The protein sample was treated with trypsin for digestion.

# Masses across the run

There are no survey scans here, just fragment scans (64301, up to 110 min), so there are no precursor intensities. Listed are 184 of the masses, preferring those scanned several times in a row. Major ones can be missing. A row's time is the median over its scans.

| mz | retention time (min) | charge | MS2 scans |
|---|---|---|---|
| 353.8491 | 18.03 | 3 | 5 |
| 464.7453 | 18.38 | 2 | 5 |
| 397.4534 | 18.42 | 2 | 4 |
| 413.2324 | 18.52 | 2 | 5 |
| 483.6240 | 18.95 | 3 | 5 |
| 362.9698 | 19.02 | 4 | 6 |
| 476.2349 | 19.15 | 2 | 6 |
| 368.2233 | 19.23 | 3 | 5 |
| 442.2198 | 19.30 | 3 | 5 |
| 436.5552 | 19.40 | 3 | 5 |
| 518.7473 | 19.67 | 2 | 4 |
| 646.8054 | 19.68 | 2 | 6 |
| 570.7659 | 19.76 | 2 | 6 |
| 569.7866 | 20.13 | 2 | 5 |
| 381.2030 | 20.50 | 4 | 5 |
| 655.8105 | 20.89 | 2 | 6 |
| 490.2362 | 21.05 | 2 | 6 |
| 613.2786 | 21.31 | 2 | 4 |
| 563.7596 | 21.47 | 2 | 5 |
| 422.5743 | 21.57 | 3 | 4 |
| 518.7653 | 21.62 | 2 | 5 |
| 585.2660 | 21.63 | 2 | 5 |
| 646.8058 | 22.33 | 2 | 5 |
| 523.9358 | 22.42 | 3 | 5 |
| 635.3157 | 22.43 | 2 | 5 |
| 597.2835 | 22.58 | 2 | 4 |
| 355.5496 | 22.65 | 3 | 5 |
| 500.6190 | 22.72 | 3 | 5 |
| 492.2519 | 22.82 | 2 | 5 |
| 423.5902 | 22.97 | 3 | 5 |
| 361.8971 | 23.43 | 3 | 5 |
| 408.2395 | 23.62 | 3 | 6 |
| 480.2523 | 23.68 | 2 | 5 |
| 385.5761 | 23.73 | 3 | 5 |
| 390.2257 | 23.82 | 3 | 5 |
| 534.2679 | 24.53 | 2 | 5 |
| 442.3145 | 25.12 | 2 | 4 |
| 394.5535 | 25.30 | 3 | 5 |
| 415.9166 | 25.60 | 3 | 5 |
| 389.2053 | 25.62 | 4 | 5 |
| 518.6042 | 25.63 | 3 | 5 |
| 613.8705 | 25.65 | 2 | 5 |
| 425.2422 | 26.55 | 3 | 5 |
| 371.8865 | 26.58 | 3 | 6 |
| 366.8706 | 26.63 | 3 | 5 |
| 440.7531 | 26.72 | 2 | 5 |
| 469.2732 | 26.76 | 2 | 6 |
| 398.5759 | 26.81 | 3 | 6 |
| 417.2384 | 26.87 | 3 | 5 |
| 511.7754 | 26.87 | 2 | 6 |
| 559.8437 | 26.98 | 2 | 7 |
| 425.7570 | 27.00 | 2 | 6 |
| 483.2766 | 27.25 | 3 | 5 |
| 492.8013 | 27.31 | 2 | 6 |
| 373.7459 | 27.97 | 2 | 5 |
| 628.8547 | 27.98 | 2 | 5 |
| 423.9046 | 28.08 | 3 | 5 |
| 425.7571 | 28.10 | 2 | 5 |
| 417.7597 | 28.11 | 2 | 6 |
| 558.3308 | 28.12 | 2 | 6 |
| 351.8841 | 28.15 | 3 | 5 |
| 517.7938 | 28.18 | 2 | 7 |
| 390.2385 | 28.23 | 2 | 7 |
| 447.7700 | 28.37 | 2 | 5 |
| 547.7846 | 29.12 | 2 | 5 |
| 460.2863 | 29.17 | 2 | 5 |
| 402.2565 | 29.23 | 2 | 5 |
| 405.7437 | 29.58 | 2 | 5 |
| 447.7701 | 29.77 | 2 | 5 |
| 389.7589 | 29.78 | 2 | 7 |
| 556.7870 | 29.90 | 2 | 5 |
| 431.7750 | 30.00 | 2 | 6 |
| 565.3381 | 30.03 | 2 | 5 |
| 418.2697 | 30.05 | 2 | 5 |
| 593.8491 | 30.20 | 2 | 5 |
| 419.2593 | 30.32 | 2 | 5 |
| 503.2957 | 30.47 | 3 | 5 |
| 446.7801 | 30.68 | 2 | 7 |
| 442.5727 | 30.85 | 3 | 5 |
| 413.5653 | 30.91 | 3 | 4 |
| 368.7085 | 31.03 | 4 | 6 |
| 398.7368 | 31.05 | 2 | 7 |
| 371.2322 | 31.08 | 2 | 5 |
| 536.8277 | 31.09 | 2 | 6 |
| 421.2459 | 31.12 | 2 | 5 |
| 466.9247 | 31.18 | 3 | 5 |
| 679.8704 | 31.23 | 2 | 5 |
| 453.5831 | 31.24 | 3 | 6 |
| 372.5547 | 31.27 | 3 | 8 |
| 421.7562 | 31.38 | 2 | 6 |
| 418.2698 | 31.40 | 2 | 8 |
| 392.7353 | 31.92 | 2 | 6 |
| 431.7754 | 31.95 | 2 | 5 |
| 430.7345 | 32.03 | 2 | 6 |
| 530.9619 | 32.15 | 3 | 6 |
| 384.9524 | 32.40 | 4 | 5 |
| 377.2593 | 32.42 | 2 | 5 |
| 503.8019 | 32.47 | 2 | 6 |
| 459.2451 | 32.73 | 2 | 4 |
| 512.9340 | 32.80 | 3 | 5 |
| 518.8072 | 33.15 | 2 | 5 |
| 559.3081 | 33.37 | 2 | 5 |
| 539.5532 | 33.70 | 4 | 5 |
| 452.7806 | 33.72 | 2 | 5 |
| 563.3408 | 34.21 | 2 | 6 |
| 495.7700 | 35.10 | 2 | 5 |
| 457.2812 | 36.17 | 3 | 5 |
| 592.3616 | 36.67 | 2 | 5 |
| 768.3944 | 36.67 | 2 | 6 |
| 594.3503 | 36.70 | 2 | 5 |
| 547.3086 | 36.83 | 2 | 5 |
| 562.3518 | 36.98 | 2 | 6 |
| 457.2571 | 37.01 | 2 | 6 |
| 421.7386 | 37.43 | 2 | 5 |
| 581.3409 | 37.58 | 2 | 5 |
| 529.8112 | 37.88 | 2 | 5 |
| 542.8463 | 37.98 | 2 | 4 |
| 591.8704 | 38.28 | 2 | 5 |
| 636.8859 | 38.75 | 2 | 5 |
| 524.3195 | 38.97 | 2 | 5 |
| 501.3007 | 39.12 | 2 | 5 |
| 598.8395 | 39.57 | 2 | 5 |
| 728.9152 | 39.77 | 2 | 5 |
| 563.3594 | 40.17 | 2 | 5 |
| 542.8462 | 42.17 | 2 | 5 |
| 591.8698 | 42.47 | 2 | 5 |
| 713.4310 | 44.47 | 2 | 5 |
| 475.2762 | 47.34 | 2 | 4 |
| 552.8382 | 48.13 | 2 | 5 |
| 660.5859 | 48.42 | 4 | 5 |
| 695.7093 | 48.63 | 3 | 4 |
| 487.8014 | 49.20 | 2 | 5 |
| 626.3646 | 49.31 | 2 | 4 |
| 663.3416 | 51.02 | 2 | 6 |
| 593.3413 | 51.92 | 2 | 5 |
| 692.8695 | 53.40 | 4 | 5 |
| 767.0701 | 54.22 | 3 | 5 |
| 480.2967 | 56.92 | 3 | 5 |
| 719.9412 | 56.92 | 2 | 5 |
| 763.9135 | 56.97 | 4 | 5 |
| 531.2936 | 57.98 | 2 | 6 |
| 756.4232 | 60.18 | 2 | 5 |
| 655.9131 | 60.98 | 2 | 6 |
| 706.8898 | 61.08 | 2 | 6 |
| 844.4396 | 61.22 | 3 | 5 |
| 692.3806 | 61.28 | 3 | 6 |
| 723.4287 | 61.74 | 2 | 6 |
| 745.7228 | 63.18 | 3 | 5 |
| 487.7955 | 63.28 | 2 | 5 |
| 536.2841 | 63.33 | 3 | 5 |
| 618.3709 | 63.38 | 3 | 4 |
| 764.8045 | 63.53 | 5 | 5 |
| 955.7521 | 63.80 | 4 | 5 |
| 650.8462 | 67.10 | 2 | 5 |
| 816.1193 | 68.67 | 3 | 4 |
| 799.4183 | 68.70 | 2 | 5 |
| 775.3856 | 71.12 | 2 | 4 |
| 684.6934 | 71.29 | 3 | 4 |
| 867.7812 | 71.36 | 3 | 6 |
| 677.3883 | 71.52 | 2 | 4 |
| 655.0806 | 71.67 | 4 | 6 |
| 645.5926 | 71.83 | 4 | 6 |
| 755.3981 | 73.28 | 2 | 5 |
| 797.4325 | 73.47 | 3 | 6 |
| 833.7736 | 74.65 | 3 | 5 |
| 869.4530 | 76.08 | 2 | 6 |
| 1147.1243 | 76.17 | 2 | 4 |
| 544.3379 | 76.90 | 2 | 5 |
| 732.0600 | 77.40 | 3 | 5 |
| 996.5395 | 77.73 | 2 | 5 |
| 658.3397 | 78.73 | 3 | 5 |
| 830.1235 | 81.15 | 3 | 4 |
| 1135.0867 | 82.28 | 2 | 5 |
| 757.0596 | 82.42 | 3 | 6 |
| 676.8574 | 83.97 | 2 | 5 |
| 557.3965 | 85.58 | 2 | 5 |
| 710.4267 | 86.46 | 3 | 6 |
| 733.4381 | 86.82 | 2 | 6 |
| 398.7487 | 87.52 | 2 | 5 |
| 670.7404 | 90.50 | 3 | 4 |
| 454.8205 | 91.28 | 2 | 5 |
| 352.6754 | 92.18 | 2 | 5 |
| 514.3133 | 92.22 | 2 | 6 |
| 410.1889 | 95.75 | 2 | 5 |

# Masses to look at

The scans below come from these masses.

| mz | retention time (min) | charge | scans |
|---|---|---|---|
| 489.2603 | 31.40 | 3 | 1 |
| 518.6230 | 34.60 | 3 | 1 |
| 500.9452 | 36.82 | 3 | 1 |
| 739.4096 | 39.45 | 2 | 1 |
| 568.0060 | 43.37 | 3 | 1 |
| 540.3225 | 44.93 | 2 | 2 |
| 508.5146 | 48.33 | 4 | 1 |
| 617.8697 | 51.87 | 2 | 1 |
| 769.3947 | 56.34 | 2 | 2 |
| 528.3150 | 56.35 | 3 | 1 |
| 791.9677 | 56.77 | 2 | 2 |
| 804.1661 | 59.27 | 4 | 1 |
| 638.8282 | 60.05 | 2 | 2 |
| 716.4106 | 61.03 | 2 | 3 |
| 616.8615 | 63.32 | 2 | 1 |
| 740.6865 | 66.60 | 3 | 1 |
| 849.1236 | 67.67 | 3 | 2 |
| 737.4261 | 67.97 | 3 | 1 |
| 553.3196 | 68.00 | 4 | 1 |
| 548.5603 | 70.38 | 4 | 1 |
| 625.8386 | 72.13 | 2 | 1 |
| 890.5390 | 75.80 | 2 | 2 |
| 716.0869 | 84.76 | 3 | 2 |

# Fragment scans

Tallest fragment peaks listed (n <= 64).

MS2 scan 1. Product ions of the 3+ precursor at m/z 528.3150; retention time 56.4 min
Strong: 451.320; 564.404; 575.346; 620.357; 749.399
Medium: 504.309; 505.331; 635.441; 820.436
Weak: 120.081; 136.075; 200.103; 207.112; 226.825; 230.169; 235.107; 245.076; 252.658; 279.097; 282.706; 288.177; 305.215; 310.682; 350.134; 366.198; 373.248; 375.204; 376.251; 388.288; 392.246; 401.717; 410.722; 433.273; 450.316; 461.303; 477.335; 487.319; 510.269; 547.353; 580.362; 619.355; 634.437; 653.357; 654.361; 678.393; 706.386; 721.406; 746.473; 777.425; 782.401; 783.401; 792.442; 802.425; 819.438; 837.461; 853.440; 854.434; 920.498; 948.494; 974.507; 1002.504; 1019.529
Annotation:
451.320 → y1
564.404 → y2
282.706 → y2(2+)
635.441 → y3
392.246 → b1
505.331 → b2
620.357 → b3
749.399 → b4
820.436 → b5
948.494 → b6
1019.529 → b7
746.473 → y4-NH3
487.319 → b2-H2O
802.425 → b5-H2O
1002.504 → b7-NH3
477.335 → a2
721.406 → a4
792.442 → a5
920.498 → a6
200.103 → internal-AQ
245.076 → internal-DE
305.215 → cleaved tag
Top hit: [+304.2071]-SLDEAQAIK[+304.2071], confident, 99%

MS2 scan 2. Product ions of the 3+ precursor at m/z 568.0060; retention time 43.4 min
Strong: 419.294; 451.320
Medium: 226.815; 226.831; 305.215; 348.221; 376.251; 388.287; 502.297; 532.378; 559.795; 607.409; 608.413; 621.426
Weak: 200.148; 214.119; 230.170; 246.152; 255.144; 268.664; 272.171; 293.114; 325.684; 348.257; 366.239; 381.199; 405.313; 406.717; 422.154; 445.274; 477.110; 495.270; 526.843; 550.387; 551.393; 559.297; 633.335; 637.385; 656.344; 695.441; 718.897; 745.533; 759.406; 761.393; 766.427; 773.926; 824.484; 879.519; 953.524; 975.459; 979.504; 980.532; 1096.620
Annotation:
451.320 → y1
621.426 → y3
532.378 → b2
695.441 → b3
348.221 → b3(2+)
824.484 → b4
953.524 → b5
405.313 → a1
422.154 → internal-YEE
305.215 → cleaved tag
Top hit: K[+304.2071]VYEEQGIK[+304.2071], leaning, 70% / another sequence or form, doubtful, 30%

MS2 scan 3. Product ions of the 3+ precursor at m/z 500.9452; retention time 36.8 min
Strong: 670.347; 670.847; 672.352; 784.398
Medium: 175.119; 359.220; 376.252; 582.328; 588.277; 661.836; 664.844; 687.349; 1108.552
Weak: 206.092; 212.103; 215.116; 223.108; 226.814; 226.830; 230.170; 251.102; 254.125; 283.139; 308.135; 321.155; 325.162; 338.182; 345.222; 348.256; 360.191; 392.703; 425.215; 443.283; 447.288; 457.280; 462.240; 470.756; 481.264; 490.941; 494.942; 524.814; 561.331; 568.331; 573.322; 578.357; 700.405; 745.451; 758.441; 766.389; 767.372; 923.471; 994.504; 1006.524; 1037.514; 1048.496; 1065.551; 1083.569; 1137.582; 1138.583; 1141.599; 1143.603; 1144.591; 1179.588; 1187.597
Annotation:
175.119 → y1
338.182 → y2
425.215 → y3
588.277 → y4
687.349 → y5
784.398 → y6
392.703 → y6(2+)
470.756 → y7(2+)
376.252 → b1
447.288 → b2
561.331 → b3
359.220 → b4(2+)
457.280 → b6(2+)
582.328 → b8(2+)
321.155 → y2-NH3
766.389 → y6-H2O
767.372 → y6-NH3
923.471 → y7-NH3
462.240 → y7-NH3(2+)
1037.514 → y8-NH3
1108.552 → y9-NH3
700.405 → b4-NH3
573.322 → b8-H2O(2+)
348.256 → a1
494.942 → precursor-H2O(3+)
223.108 → internal-YS-CO
251.102 → internal-YS
360.191 → internal-PVY
Top hit: [+304.2071]-AANRPVYSYR, confident, 99%

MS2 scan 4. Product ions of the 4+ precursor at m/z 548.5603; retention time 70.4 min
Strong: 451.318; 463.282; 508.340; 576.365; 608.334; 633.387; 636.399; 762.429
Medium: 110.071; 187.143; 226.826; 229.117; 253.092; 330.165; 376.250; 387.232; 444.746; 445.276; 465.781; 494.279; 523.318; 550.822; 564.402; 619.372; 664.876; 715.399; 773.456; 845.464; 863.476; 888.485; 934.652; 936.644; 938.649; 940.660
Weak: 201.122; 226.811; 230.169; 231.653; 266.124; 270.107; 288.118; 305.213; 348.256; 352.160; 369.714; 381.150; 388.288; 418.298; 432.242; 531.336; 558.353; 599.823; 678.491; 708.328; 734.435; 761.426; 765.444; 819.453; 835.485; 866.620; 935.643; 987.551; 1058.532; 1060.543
Annotation:
451.318 → y1
508.340 → y2
636.399 → y3
773.456 → y4
387.232 → y4(2+)
888.485 → y5
444.746 → y5(2+)
987.551 → y6
494.279 → y6(2+)
550.822 → y7(2+)
608.334 → y8(2+)
664.876 → y9(2+)
715.399 → y10(2+)
376.250 → b1
463.282 → b2
576.365 → b3
633.387 → b4
762.429 → b5
863.476 → b6
619.372 → y3-NH3
599.823 → y8-NH3(2+)
445.276 → b2-H2O
558.353 → b3-H2O
845.464 → b6-H2O
348.256 → a1
734.435 → a5
835.485 → a6
201.122 → internal-SL
229.117 → internal-ID
253.092 → internal-DH
266.124 → internal-HQ
270.107 → internal-GET-H2O
288.118 → internal-GET
330.165 → internal-TID
352.160 → internal-VDH
381.150 → internal-DHQ
110.071 → immonium H
305.213 → cleaved tag
Top hit: [+304.2071]-ASLGETIDIVDHQGK[+304.2071], confident, 99%

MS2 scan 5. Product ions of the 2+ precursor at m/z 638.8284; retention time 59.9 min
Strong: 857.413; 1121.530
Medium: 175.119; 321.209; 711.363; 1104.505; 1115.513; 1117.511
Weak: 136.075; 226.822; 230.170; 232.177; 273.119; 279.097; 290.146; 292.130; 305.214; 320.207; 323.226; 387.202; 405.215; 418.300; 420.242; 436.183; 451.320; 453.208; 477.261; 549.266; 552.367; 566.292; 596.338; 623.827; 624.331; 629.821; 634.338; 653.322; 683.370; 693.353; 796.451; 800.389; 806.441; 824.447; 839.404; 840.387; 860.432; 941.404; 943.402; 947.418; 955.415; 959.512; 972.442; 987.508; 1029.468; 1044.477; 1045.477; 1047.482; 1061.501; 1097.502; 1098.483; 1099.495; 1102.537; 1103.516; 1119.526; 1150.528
Annotation:
175.119 → y1
290.146 → y2
453.208 → y3
566.292 → y4
653.322 → y5
800.389 → y6
857.413 → y7
420.242 → b1
477.261 → b2
624.331 → b3
711.363 → b4
824.447 → b5
987.508 → b6
1102.537 → b7
273.119 → y2-NH3
436.183 → y3-NH3
549.266 → y4-NH3
839.404 → y7-H2O
840.387 → y7-NH3
693.353 → b4-H2O
806.441 → b5-H2O
596.338 → a3
683.370 → a4
796.451 → a5
959.512 → a6
629.821 → precursor-H2O(2+)
279.097 → internal-YD
292.130 → internal-GFS
405.215 → internal-GFSL
136.075 → immonium Y
305.214 → cleaved tag
Top hit: [+304.2071]-DGFSLYDR, confident, 99%

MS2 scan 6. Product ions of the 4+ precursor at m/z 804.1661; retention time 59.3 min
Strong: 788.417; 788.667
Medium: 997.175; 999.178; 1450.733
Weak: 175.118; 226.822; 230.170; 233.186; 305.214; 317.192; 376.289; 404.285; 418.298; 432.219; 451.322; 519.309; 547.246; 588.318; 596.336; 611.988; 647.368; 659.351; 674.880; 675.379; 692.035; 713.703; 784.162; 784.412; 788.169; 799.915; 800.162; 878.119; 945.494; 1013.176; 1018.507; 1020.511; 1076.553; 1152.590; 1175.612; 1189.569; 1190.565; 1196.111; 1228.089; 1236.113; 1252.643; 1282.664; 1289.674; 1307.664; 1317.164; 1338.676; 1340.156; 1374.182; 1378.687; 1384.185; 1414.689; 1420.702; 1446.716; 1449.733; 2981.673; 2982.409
Annotation:
175.118 → y1
317.192 → y3
432.219 → y4
547.246 → y5
674.880 → y10(2+)
404.285 → b1
519.309 → b2
647.368 → b3
1076.553 → b7
1175.612 → b8
1289.674 → b9
376.289 → a1
788.169 → precursor-CH4SO(4+)
799.915 → precursor-NH3(4+)
305.214 → cleaved tag
675.379 → y10(2+) iso1
800.162 → precursor-NH3(4+) iso1
Top hit: [+304.2071]-VDQLSNDVNAM[+15.9949]RSDVQAAK[+304.2071]DDAAR, fairly confident, 90%

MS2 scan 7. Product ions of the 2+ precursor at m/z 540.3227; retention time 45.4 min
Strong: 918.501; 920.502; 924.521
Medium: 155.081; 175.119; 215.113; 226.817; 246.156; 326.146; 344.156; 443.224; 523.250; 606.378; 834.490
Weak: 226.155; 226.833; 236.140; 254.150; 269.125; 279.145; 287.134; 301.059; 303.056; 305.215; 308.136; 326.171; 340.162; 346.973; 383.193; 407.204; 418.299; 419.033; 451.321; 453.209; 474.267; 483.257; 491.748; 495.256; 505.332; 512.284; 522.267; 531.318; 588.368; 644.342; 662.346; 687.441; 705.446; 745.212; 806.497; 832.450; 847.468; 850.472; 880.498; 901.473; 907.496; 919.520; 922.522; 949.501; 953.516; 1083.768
Annotation:
175.119 → y1
246.156 → y2
474.267 → y4
662.346 → y6
418.299 → b1
505.332 → b2
606.378 → b3
705.446 → b4
834.490 → b5
644.342 → y6-H2O
588.368 → b3-H2O
687.441 → b4-H2O
806.497 → a5
531.318 → precursor-H2O(2+)
305.215 → cleaved tag
Top hit: [+304.2071]-LSTVEAR, fairly confident, 85% / another sequence or form, doubtful, 15%

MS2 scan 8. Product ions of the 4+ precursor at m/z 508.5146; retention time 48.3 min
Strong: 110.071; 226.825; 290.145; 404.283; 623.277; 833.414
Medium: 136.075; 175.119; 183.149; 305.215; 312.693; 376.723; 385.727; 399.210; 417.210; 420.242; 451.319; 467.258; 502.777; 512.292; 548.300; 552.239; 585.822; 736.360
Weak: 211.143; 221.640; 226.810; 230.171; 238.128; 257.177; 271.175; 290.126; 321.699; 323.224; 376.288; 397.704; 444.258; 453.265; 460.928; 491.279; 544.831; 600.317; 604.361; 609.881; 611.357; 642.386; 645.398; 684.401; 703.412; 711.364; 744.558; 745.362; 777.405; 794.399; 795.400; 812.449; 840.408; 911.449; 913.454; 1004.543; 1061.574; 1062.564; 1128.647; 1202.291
Annotation:
175.119 → y1
290.145 → y2
552.239 → y4
623.277 → y5
736.360 → y6
833.414 → y7
417.210 → y7(2+)
404.283 → b1
271.175 → b2(2+)
642.386 → b3
321.699 → b3(2+)
385.727 → b4(2+)
467.258 → b5(2+)
1004.543 → b6
502.777 → b6(2+)
1061.574 → b7
312.693 → b3-H2O(2+)
376.723 → b4-H2O(2+)
376.288 → a1
183.149 → internal-PI-CO
211.143 → internal-PI
110.071 → immonium H
136.075 → immonium Y
305.215 → cleaved tag
Top hit: [+304.2071]-VHTQYAGHPIAFDDR, confident, 99%

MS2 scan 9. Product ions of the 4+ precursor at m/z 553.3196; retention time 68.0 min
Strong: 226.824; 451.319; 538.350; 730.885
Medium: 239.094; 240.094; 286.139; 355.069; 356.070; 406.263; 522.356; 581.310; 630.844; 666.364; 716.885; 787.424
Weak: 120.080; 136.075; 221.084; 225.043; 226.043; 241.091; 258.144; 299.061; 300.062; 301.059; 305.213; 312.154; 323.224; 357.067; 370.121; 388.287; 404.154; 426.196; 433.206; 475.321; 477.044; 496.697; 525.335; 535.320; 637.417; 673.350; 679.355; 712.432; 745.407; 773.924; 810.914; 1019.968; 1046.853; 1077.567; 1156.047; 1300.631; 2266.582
Annotation:
451.319 → y1
538.350 → y2
637.417 → y3
525.335 → y7(2+)
475.321 → b2
581.310 → b8(2+)
630.844 → b9(2+)
666.364 → b10(2+)
730.885 → b11(2+)
787.424 → b12(2+)
305.213 → cleaved tag
Top hit: [+304.2071]-GLSNREAEVAELVSK[+304.2071], confident, 99%

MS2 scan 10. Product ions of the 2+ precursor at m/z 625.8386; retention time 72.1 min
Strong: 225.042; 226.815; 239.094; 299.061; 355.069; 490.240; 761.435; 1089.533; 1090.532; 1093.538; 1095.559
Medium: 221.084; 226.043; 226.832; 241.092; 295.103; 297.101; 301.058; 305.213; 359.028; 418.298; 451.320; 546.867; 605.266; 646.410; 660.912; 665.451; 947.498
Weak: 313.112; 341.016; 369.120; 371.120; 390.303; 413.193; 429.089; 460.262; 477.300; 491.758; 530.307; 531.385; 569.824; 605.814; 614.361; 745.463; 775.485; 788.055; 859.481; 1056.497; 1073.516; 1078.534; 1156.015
Annotation:
490.240 → y3
605.266 → y4
418.298 → b1
531.385 → b2
646.410 → b3
761.435 → b4
390.303 → a1
305.213 → cleaved tag
Top hit: [+304.2071]-ILN[+0.9840]DWER, confident, 99%

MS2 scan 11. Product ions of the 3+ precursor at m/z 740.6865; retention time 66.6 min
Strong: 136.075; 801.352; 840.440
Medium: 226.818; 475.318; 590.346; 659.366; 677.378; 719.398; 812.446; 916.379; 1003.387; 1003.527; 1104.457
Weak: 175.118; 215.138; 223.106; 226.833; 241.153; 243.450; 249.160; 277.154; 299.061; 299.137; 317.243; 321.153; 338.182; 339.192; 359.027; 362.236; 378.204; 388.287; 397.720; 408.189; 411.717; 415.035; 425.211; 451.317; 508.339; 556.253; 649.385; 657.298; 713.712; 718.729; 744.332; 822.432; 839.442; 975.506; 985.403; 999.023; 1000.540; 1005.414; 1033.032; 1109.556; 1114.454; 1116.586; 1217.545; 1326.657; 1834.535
Annotation:
175.118 → y1
338.182 → y2
425.211 → y3
556.253 → y4
657.298 → y5
744.332 → y6
801.352 → y7
916.379 → y8
1104.457 → y10
1217.545 → y11
362.236 → b1
475.318 → b2
590.346 → b3
677.378 → b4
840.440 → b5
1116.586 → b7
321.153 → y2-NH3
408.189 → y3-NH3
985.403 → y9-H2O
659.366 → b4-H2O
822.432 → b5-H2O
649.385 → a4
812.446 → a5
215.138 → internal-LT
249.160 → internal-YL-CO
277.154 → internal-YL
378.204 → internal-YLT
136.075 → immonium Y
Top hit: [+304.2071]-GIN[+0.9840]SYYLTSDGSTMSYR, confident, 99%

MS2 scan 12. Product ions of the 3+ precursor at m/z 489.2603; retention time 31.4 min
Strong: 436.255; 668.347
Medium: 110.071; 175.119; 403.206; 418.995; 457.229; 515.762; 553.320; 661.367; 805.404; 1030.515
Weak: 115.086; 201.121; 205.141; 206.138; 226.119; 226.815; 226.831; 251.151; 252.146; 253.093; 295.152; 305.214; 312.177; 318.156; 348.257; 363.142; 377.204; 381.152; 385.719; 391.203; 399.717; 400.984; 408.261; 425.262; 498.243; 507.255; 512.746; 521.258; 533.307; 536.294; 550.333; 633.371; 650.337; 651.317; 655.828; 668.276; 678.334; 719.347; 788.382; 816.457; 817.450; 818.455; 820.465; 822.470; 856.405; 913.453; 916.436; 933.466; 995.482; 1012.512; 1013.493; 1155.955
Annotation:
175.119 → y1
312.177 → y2
425.262 → y3
553.320 → y4
668.347 → y5
805.404 → y6
403.206 → y6(2+)
933.466 → y7
1030.515 → y8
515.762 → y8(2+)
436.255 → b1
533.307 → b2
661.367 → b3
399.717 → b4(2+)
913.453 → b5
457.229 → b5(2+)
521.258 → b6(2+)
295.152 → y2-NH3
536.294 → y4-NH3
650.337 → y5-H2O
651.317 → y5-NH3
788.382 → y6-NH3
916.436 → y7-NH3
1012.512 → y8-H2O
1013.493 → y8-NH3
391.203 → b4-NH3(2+)
512.746 → b6-NH3(2+)
408.261 → a1
633.371 → a3
226.119 → internal-PQ
251.151 → internal-LH
253.093 → internal-HD
381.152 → internal-QHD
719.347 → internal-PQHDQL
110.071 → immonium H
305.214 → cleaved tag
Top hit: [+304.2071]-MPQHDQLHR, confident, 99%

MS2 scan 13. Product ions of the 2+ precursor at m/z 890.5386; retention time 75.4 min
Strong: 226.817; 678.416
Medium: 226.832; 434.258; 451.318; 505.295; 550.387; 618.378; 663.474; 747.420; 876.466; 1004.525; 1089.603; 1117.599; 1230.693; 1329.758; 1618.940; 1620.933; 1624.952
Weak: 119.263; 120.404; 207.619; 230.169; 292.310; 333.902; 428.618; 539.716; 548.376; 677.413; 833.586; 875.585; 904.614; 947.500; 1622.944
Annotation:
451.318 → y1
550.387 → y2
663.474 → y3
833.586 → y5
904.614 → y6
434.258 → b1
505.295 → b2
618.378 → b3
747.420 → b4
876.466 → b5
947.500 → b6
1004.525 → b7
1117.599 → b8
1230.693 → b9
1329.758 → b10
Top hit: [+304.2071]-EAIEEAGLIVK[+304.2071], confident, 99%

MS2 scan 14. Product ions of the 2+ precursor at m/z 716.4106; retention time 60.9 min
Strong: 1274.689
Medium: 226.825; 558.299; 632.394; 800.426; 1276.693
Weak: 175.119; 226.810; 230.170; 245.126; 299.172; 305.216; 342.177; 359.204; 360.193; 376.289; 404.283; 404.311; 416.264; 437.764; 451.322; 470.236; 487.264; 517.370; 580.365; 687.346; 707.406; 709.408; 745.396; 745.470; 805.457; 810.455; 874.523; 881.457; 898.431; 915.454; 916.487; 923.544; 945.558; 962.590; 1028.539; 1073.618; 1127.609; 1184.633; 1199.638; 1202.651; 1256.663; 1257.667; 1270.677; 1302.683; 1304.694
Annotation:
175.119 → y1
359.204 → y3
487.264 → y4
558.299 → y5
687.346 → y6
800.426 → y7
915.454 → y8
1028.539 → y9
404.283 → b1
517.370 → b2
632.394 → b3
874.523 → b5
945.558 → b6
1073.618 → b7
245.126 → y2-NH3
342.177 → y3-NH3
470.236 → y4-NH3
898.431 → y8-NH3
376.289 → a1
707.406 → precursor-H2O(2+)
305.216 → cleaved tag
Top hit: [+304.2071]-VLDIEAQPSR, confident, 99%

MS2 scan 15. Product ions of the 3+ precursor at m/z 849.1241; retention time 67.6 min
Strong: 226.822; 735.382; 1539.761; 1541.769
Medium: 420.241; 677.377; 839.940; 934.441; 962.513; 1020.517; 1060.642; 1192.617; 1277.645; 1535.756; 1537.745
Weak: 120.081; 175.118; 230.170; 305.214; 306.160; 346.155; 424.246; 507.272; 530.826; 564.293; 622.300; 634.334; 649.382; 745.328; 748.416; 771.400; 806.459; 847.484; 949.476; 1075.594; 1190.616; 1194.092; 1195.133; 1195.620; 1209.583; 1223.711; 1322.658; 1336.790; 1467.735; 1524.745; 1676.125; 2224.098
Annotation:
175.118 → y1
1060.642 → y7
530.826 → y7(2+)
1223.711 → y8
1336.790 → y9
806.459 → y11(2+)
634.334 → b3
934.441 → b6
1209.583 → b8
1322.658 → b9
120.081 → immonium F
305.214 → cleaved tag
Top hit: [+304.2071]-EAEGQDFQLYPGELGK[+304.2071]R, fairly confident, 90%
Likely also present: [+304.2071]-DSGIAVDLTSAGMR/2 at m/z 848.95, with y2 306.160, b2 507.272, b3 564.293, y6 622.300, b4 677.377, y7 735.382, b5 748.416, b6 847.484, y9 949.476, b7 962.513, y10 1020.517, b8 1075.594, y12 1190.616, y13 1277.645

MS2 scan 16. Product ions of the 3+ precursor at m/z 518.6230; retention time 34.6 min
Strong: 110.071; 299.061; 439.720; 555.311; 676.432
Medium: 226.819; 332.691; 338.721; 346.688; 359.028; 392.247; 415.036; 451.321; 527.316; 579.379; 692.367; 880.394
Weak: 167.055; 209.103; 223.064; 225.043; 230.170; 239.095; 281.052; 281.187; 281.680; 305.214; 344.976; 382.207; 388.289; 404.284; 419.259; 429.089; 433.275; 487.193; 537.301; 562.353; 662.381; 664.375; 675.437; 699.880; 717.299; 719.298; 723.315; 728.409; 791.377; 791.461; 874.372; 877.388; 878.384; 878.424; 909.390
Annotation:
451.321 → y1
579.379 → y2
676.432 → y3
338.721 → y3(2+)
791.461 → y4
392.247 → b1
555.311 → b2
692.367 → b3
346.688 → b3(2+)
382.207 → b4(2+)
439.720 → b5(2+)
562.353 → y2-NH3
281.680 → y2-NH3(2+)
537.301 → b2-H2O
527.316 → a2
664.375 → a3
209.103 → internal-HA
487.193 → internal-YHAD
110.071 → immonium H
305.214 → cleaved tag
Top hit: [+304.2071]-SYHADPQK[+304.2071], confident, 99%

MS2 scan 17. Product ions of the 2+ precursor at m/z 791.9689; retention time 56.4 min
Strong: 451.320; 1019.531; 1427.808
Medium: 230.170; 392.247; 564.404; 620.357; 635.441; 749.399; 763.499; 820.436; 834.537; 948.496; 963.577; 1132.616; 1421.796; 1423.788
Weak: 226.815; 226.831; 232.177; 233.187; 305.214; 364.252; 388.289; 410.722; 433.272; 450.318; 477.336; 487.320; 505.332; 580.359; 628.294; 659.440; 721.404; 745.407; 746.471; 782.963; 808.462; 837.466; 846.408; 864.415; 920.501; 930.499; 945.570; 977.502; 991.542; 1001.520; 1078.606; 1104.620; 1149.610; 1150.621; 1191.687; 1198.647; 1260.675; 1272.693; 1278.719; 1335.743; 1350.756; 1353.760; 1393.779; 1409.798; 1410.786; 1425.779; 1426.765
The same neutral mass as scan 1, at another charge and at about the same time. Recurring here: scan 1's b3, b4, b5, b6, b7, y1, y2 and y3.
Annotation:
451.320 → y1
564.404 → y2
635.441 → y3
763.499 → y4
834.537 → y5
963.577 → y6
1078.606 → y7
1191.687 → y8
392.247 → b1
505.332 → b2
620.357 → b3
749.399 → b4
820.436 → b5
948.496 → b6
1019.531 → b7
1132.616 → b8
746.471 → y4-NH3
945.570 → y6-H2O
487.320 → b2-H2O
1001.520 → b7-H2O
364.252 → a1
477.336 → a2
721.404 → a4
920.501 → a6
991.542 → a7
1104.620 → a8
782.963 → precursor-H2O(2+)
305.214 → cleaved tag
Top hit: [+304.2071]-SLDEAQAIK[+304.2071], confident, 99%

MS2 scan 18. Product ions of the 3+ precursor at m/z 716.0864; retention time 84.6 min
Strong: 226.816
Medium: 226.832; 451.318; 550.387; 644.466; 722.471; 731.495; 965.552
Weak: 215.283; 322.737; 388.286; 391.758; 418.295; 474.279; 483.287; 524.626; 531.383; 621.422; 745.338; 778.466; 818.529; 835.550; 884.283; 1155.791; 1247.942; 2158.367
Annotation:
451.318 → y1
550.387 → y2
621.422 → y3
722.471 → y4
835.550 → y5
418.295 → b1
531.383 → b2
644.466 → b3
731.495 → b4
818.529 → b5
965.552 → b6
Top hit: [+304.2071]-ILLSSM[+15.9949]MGSAITAVK[+304.2071], confident, 98%

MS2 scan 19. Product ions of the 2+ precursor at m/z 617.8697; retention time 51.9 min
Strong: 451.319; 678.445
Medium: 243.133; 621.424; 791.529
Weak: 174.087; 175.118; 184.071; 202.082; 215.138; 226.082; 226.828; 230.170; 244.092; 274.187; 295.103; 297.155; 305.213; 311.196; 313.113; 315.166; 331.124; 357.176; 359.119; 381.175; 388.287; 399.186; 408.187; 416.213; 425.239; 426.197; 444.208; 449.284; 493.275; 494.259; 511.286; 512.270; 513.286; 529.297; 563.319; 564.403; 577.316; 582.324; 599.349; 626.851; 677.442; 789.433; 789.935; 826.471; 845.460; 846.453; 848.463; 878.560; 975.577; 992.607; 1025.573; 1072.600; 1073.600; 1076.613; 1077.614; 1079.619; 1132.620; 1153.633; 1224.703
Annotation:
451.319 → y1
564.403 → y2
621.424 → y3
678.445 → y4
791.529 → y5
878.560 → y6
992.607 → y7
243.133 → b2
357.176 → b3
444.208 → b4
975.577 → y7-NH3
426.197 → b4-H2O
215.138 → a2
416.213 → a4
174.087 → internal-NS-CO
184.071 → internal-NS-H2O
202.082 → internal-NS
226.082 → internal-EN-H2O
244.092 → internal-EN
297.155 → internal-NSL-H2O
313.113 → internal-ENS-H2O
315.166 → internal-NSL
331.124 → internal-ENS
305.213 → cleaved tag
Top hit: LENSLGGIK[+304.2071], confident, 99%

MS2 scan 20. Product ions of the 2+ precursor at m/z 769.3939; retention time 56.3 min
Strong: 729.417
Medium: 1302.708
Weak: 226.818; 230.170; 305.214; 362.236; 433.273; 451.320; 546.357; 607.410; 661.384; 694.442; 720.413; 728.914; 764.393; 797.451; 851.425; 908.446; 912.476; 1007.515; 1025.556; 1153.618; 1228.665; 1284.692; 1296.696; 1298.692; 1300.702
Annotation: nothing assigned
Top hit: unidentified

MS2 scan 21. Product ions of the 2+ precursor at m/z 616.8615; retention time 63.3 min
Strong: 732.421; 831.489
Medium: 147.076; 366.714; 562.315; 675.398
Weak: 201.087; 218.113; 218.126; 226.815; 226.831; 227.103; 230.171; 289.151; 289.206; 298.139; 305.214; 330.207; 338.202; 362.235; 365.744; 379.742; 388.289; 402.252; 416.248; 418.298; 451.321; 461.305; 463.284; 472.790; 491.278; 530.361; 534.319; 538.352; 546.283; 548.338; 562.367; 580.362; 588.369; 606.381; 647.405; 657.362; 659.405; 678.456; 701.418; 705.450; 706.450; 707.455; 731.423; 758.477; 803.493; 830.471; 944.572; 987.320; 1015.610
Annotation:
147.076 → y1
218.113 → y2
289.151 → y3
362.235 → b1
491.278 → b2
562.315 → b3
675.398 → b4
732.421 → b5
831.489 → b6
944.572 → b7
1015.610 → b8
201.087 → y2-NH3
463.284 → a2
534.319 → a3
647.405 → a4
803.493 → a6
305.214 → cleaved tag
Top hit: [+304.2071]-GEAIGVIAAQ, confident, 99%

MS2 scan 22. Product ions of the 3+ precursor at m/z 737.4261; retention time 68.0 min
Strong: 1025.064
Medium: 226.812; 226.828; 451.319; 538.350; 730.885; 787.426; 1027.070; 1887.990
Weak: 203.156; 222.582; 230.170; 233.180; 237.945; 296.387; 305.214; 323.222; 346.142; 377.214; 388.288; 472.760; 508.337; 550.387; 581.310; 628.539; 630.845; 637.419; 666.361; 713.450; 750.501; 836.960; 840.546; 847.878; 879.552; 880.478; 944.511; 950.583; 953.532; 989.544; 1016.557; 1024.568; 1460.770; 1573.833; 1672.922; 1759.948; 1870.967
Same neutral mass as scan 9, at another charge and at about the same time. Shared peaks include scan 9's b8(2+), b9(2+), b10(2+), b11(2+), b12(2+), y1, y2 and y3.
Annotation:
451.319 → y1
538.350 → y2
637.419 → y3
750.501 → y4
879.552 → y5
950.583 → y6
581.310 → b8(2+)
630.845 → b9(2+)
666.361 → b10(2+)
1460.770 → b11
730.885 → b11(2+)
1573.833 → b12
787.426 → b12(2+)
1672.922 → b13
836.960 → b13(2+)
1759.948 → b14
880.478 → b14(2+)
944.511 → b6-NH3
472.760 → b6-NH3(2+)
305.214 → cleaved tag
Top hit: [+304.2071]-GLSNREAEVAELVSK[+304.2071], confident, 99%

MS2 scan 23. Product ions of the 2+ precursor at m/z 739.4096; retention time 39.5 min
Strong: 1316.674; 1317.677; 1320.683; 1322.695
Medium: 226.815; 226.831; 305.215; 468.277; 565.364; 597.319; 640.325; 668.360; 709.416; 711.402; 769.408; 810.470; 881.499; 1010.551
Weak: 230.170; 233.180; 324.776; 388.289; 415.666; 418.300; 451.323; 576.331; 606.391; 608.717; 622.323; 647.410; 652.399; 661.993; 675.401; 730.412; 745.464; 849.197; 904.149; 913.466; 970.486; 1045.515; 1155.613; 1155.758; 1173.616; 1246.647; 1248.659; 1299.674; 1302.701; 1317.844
Annotation:
451.323 → y1
565.364 → y3
652.399 → y4
709.416 → y5
810.470 → y6
881.499 → y7
1010.551 → y8
468.277 → b1
597.319 → b2
668.360 → b3
769.408 → b4
913.466 → b6
970.486 → b7
730.412 → precursor-H2O(2+)
305.215 → cleaved tag
Top hit: [+304.2071]-YEATGSGGK[+304.2071], confident, 99%

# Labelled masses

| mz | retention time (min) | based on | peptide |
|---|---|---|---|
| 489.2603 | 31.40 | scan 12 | [+304.2071]-MPQHDQLHR |
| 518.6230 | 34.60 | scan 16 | [+304.2071]-SYHADPQK[+304.2071] |
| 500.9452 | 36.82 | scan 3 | [+304.2071]-AANRPVYSYR |
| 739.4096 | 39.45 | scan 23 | [+304.2071]-YEATGSGGK[+304.2071] |
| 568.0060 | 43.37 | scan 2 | K[+304.2071]VYEEQGIK[+304.2071] (uncertain) |
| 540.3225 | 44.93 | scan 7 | [+304.2071]-LSTVEAR |
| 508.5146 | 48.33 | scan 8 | [+304.2071]-VHTQYAGHPIAFDDR |
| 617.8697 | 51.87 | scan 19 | LENSLGGIK[+304.2071] |
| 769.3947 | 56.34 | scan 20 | unknown |
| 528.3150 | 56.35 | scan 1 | [+304.2071]-SLDEAQAIK[+304.2071] |
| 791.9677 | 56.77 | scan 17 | [+304.2071]-SLDEAQAIK[+304.2071] |
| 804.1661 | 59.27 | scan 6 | [+304.2071]-VDQLSNDVNAM[+15.9949]RSDVQAAK[+304.2071]DDAAR |
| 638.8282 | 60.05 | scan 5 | [+304.2071]-DGFSLYDR |
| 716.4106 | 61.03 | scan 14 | [+304.2071]-VLDIEAQPSR |
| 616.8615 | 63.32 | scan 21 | [+304.2071]-GEAIGVIAAQ |
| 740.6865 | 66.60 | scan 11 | [+304.2071]-GIN[+0.9840]SYYLTSDGSTMSYR |
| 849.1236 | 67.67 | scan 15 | [+304.2071]-EAEGQDFQLYPGELGK[+304.2071]R |
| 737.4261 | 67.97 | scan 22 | [+304.2071]-GLSNREAEVAELVSK[+304.2071] |
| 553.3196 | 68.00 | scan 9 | [+304.2071]-GLSNREAEVAELVSK[+304.2071] |
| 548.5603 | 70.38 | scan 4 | [+304.2071]-ASLGETIDIVDHQGK[+304.2071] |
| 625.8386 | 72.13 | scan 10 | [+304.2071]-ILN[+0.9840]DWER |
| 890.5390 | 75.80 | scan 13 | [+304.2071]-EAIEEAGLIVK[+304.2071] |
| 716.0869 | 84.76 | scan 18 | [+304.2071]-ILLSSM[+15.9949]MGSAITAVK[+304.2071] |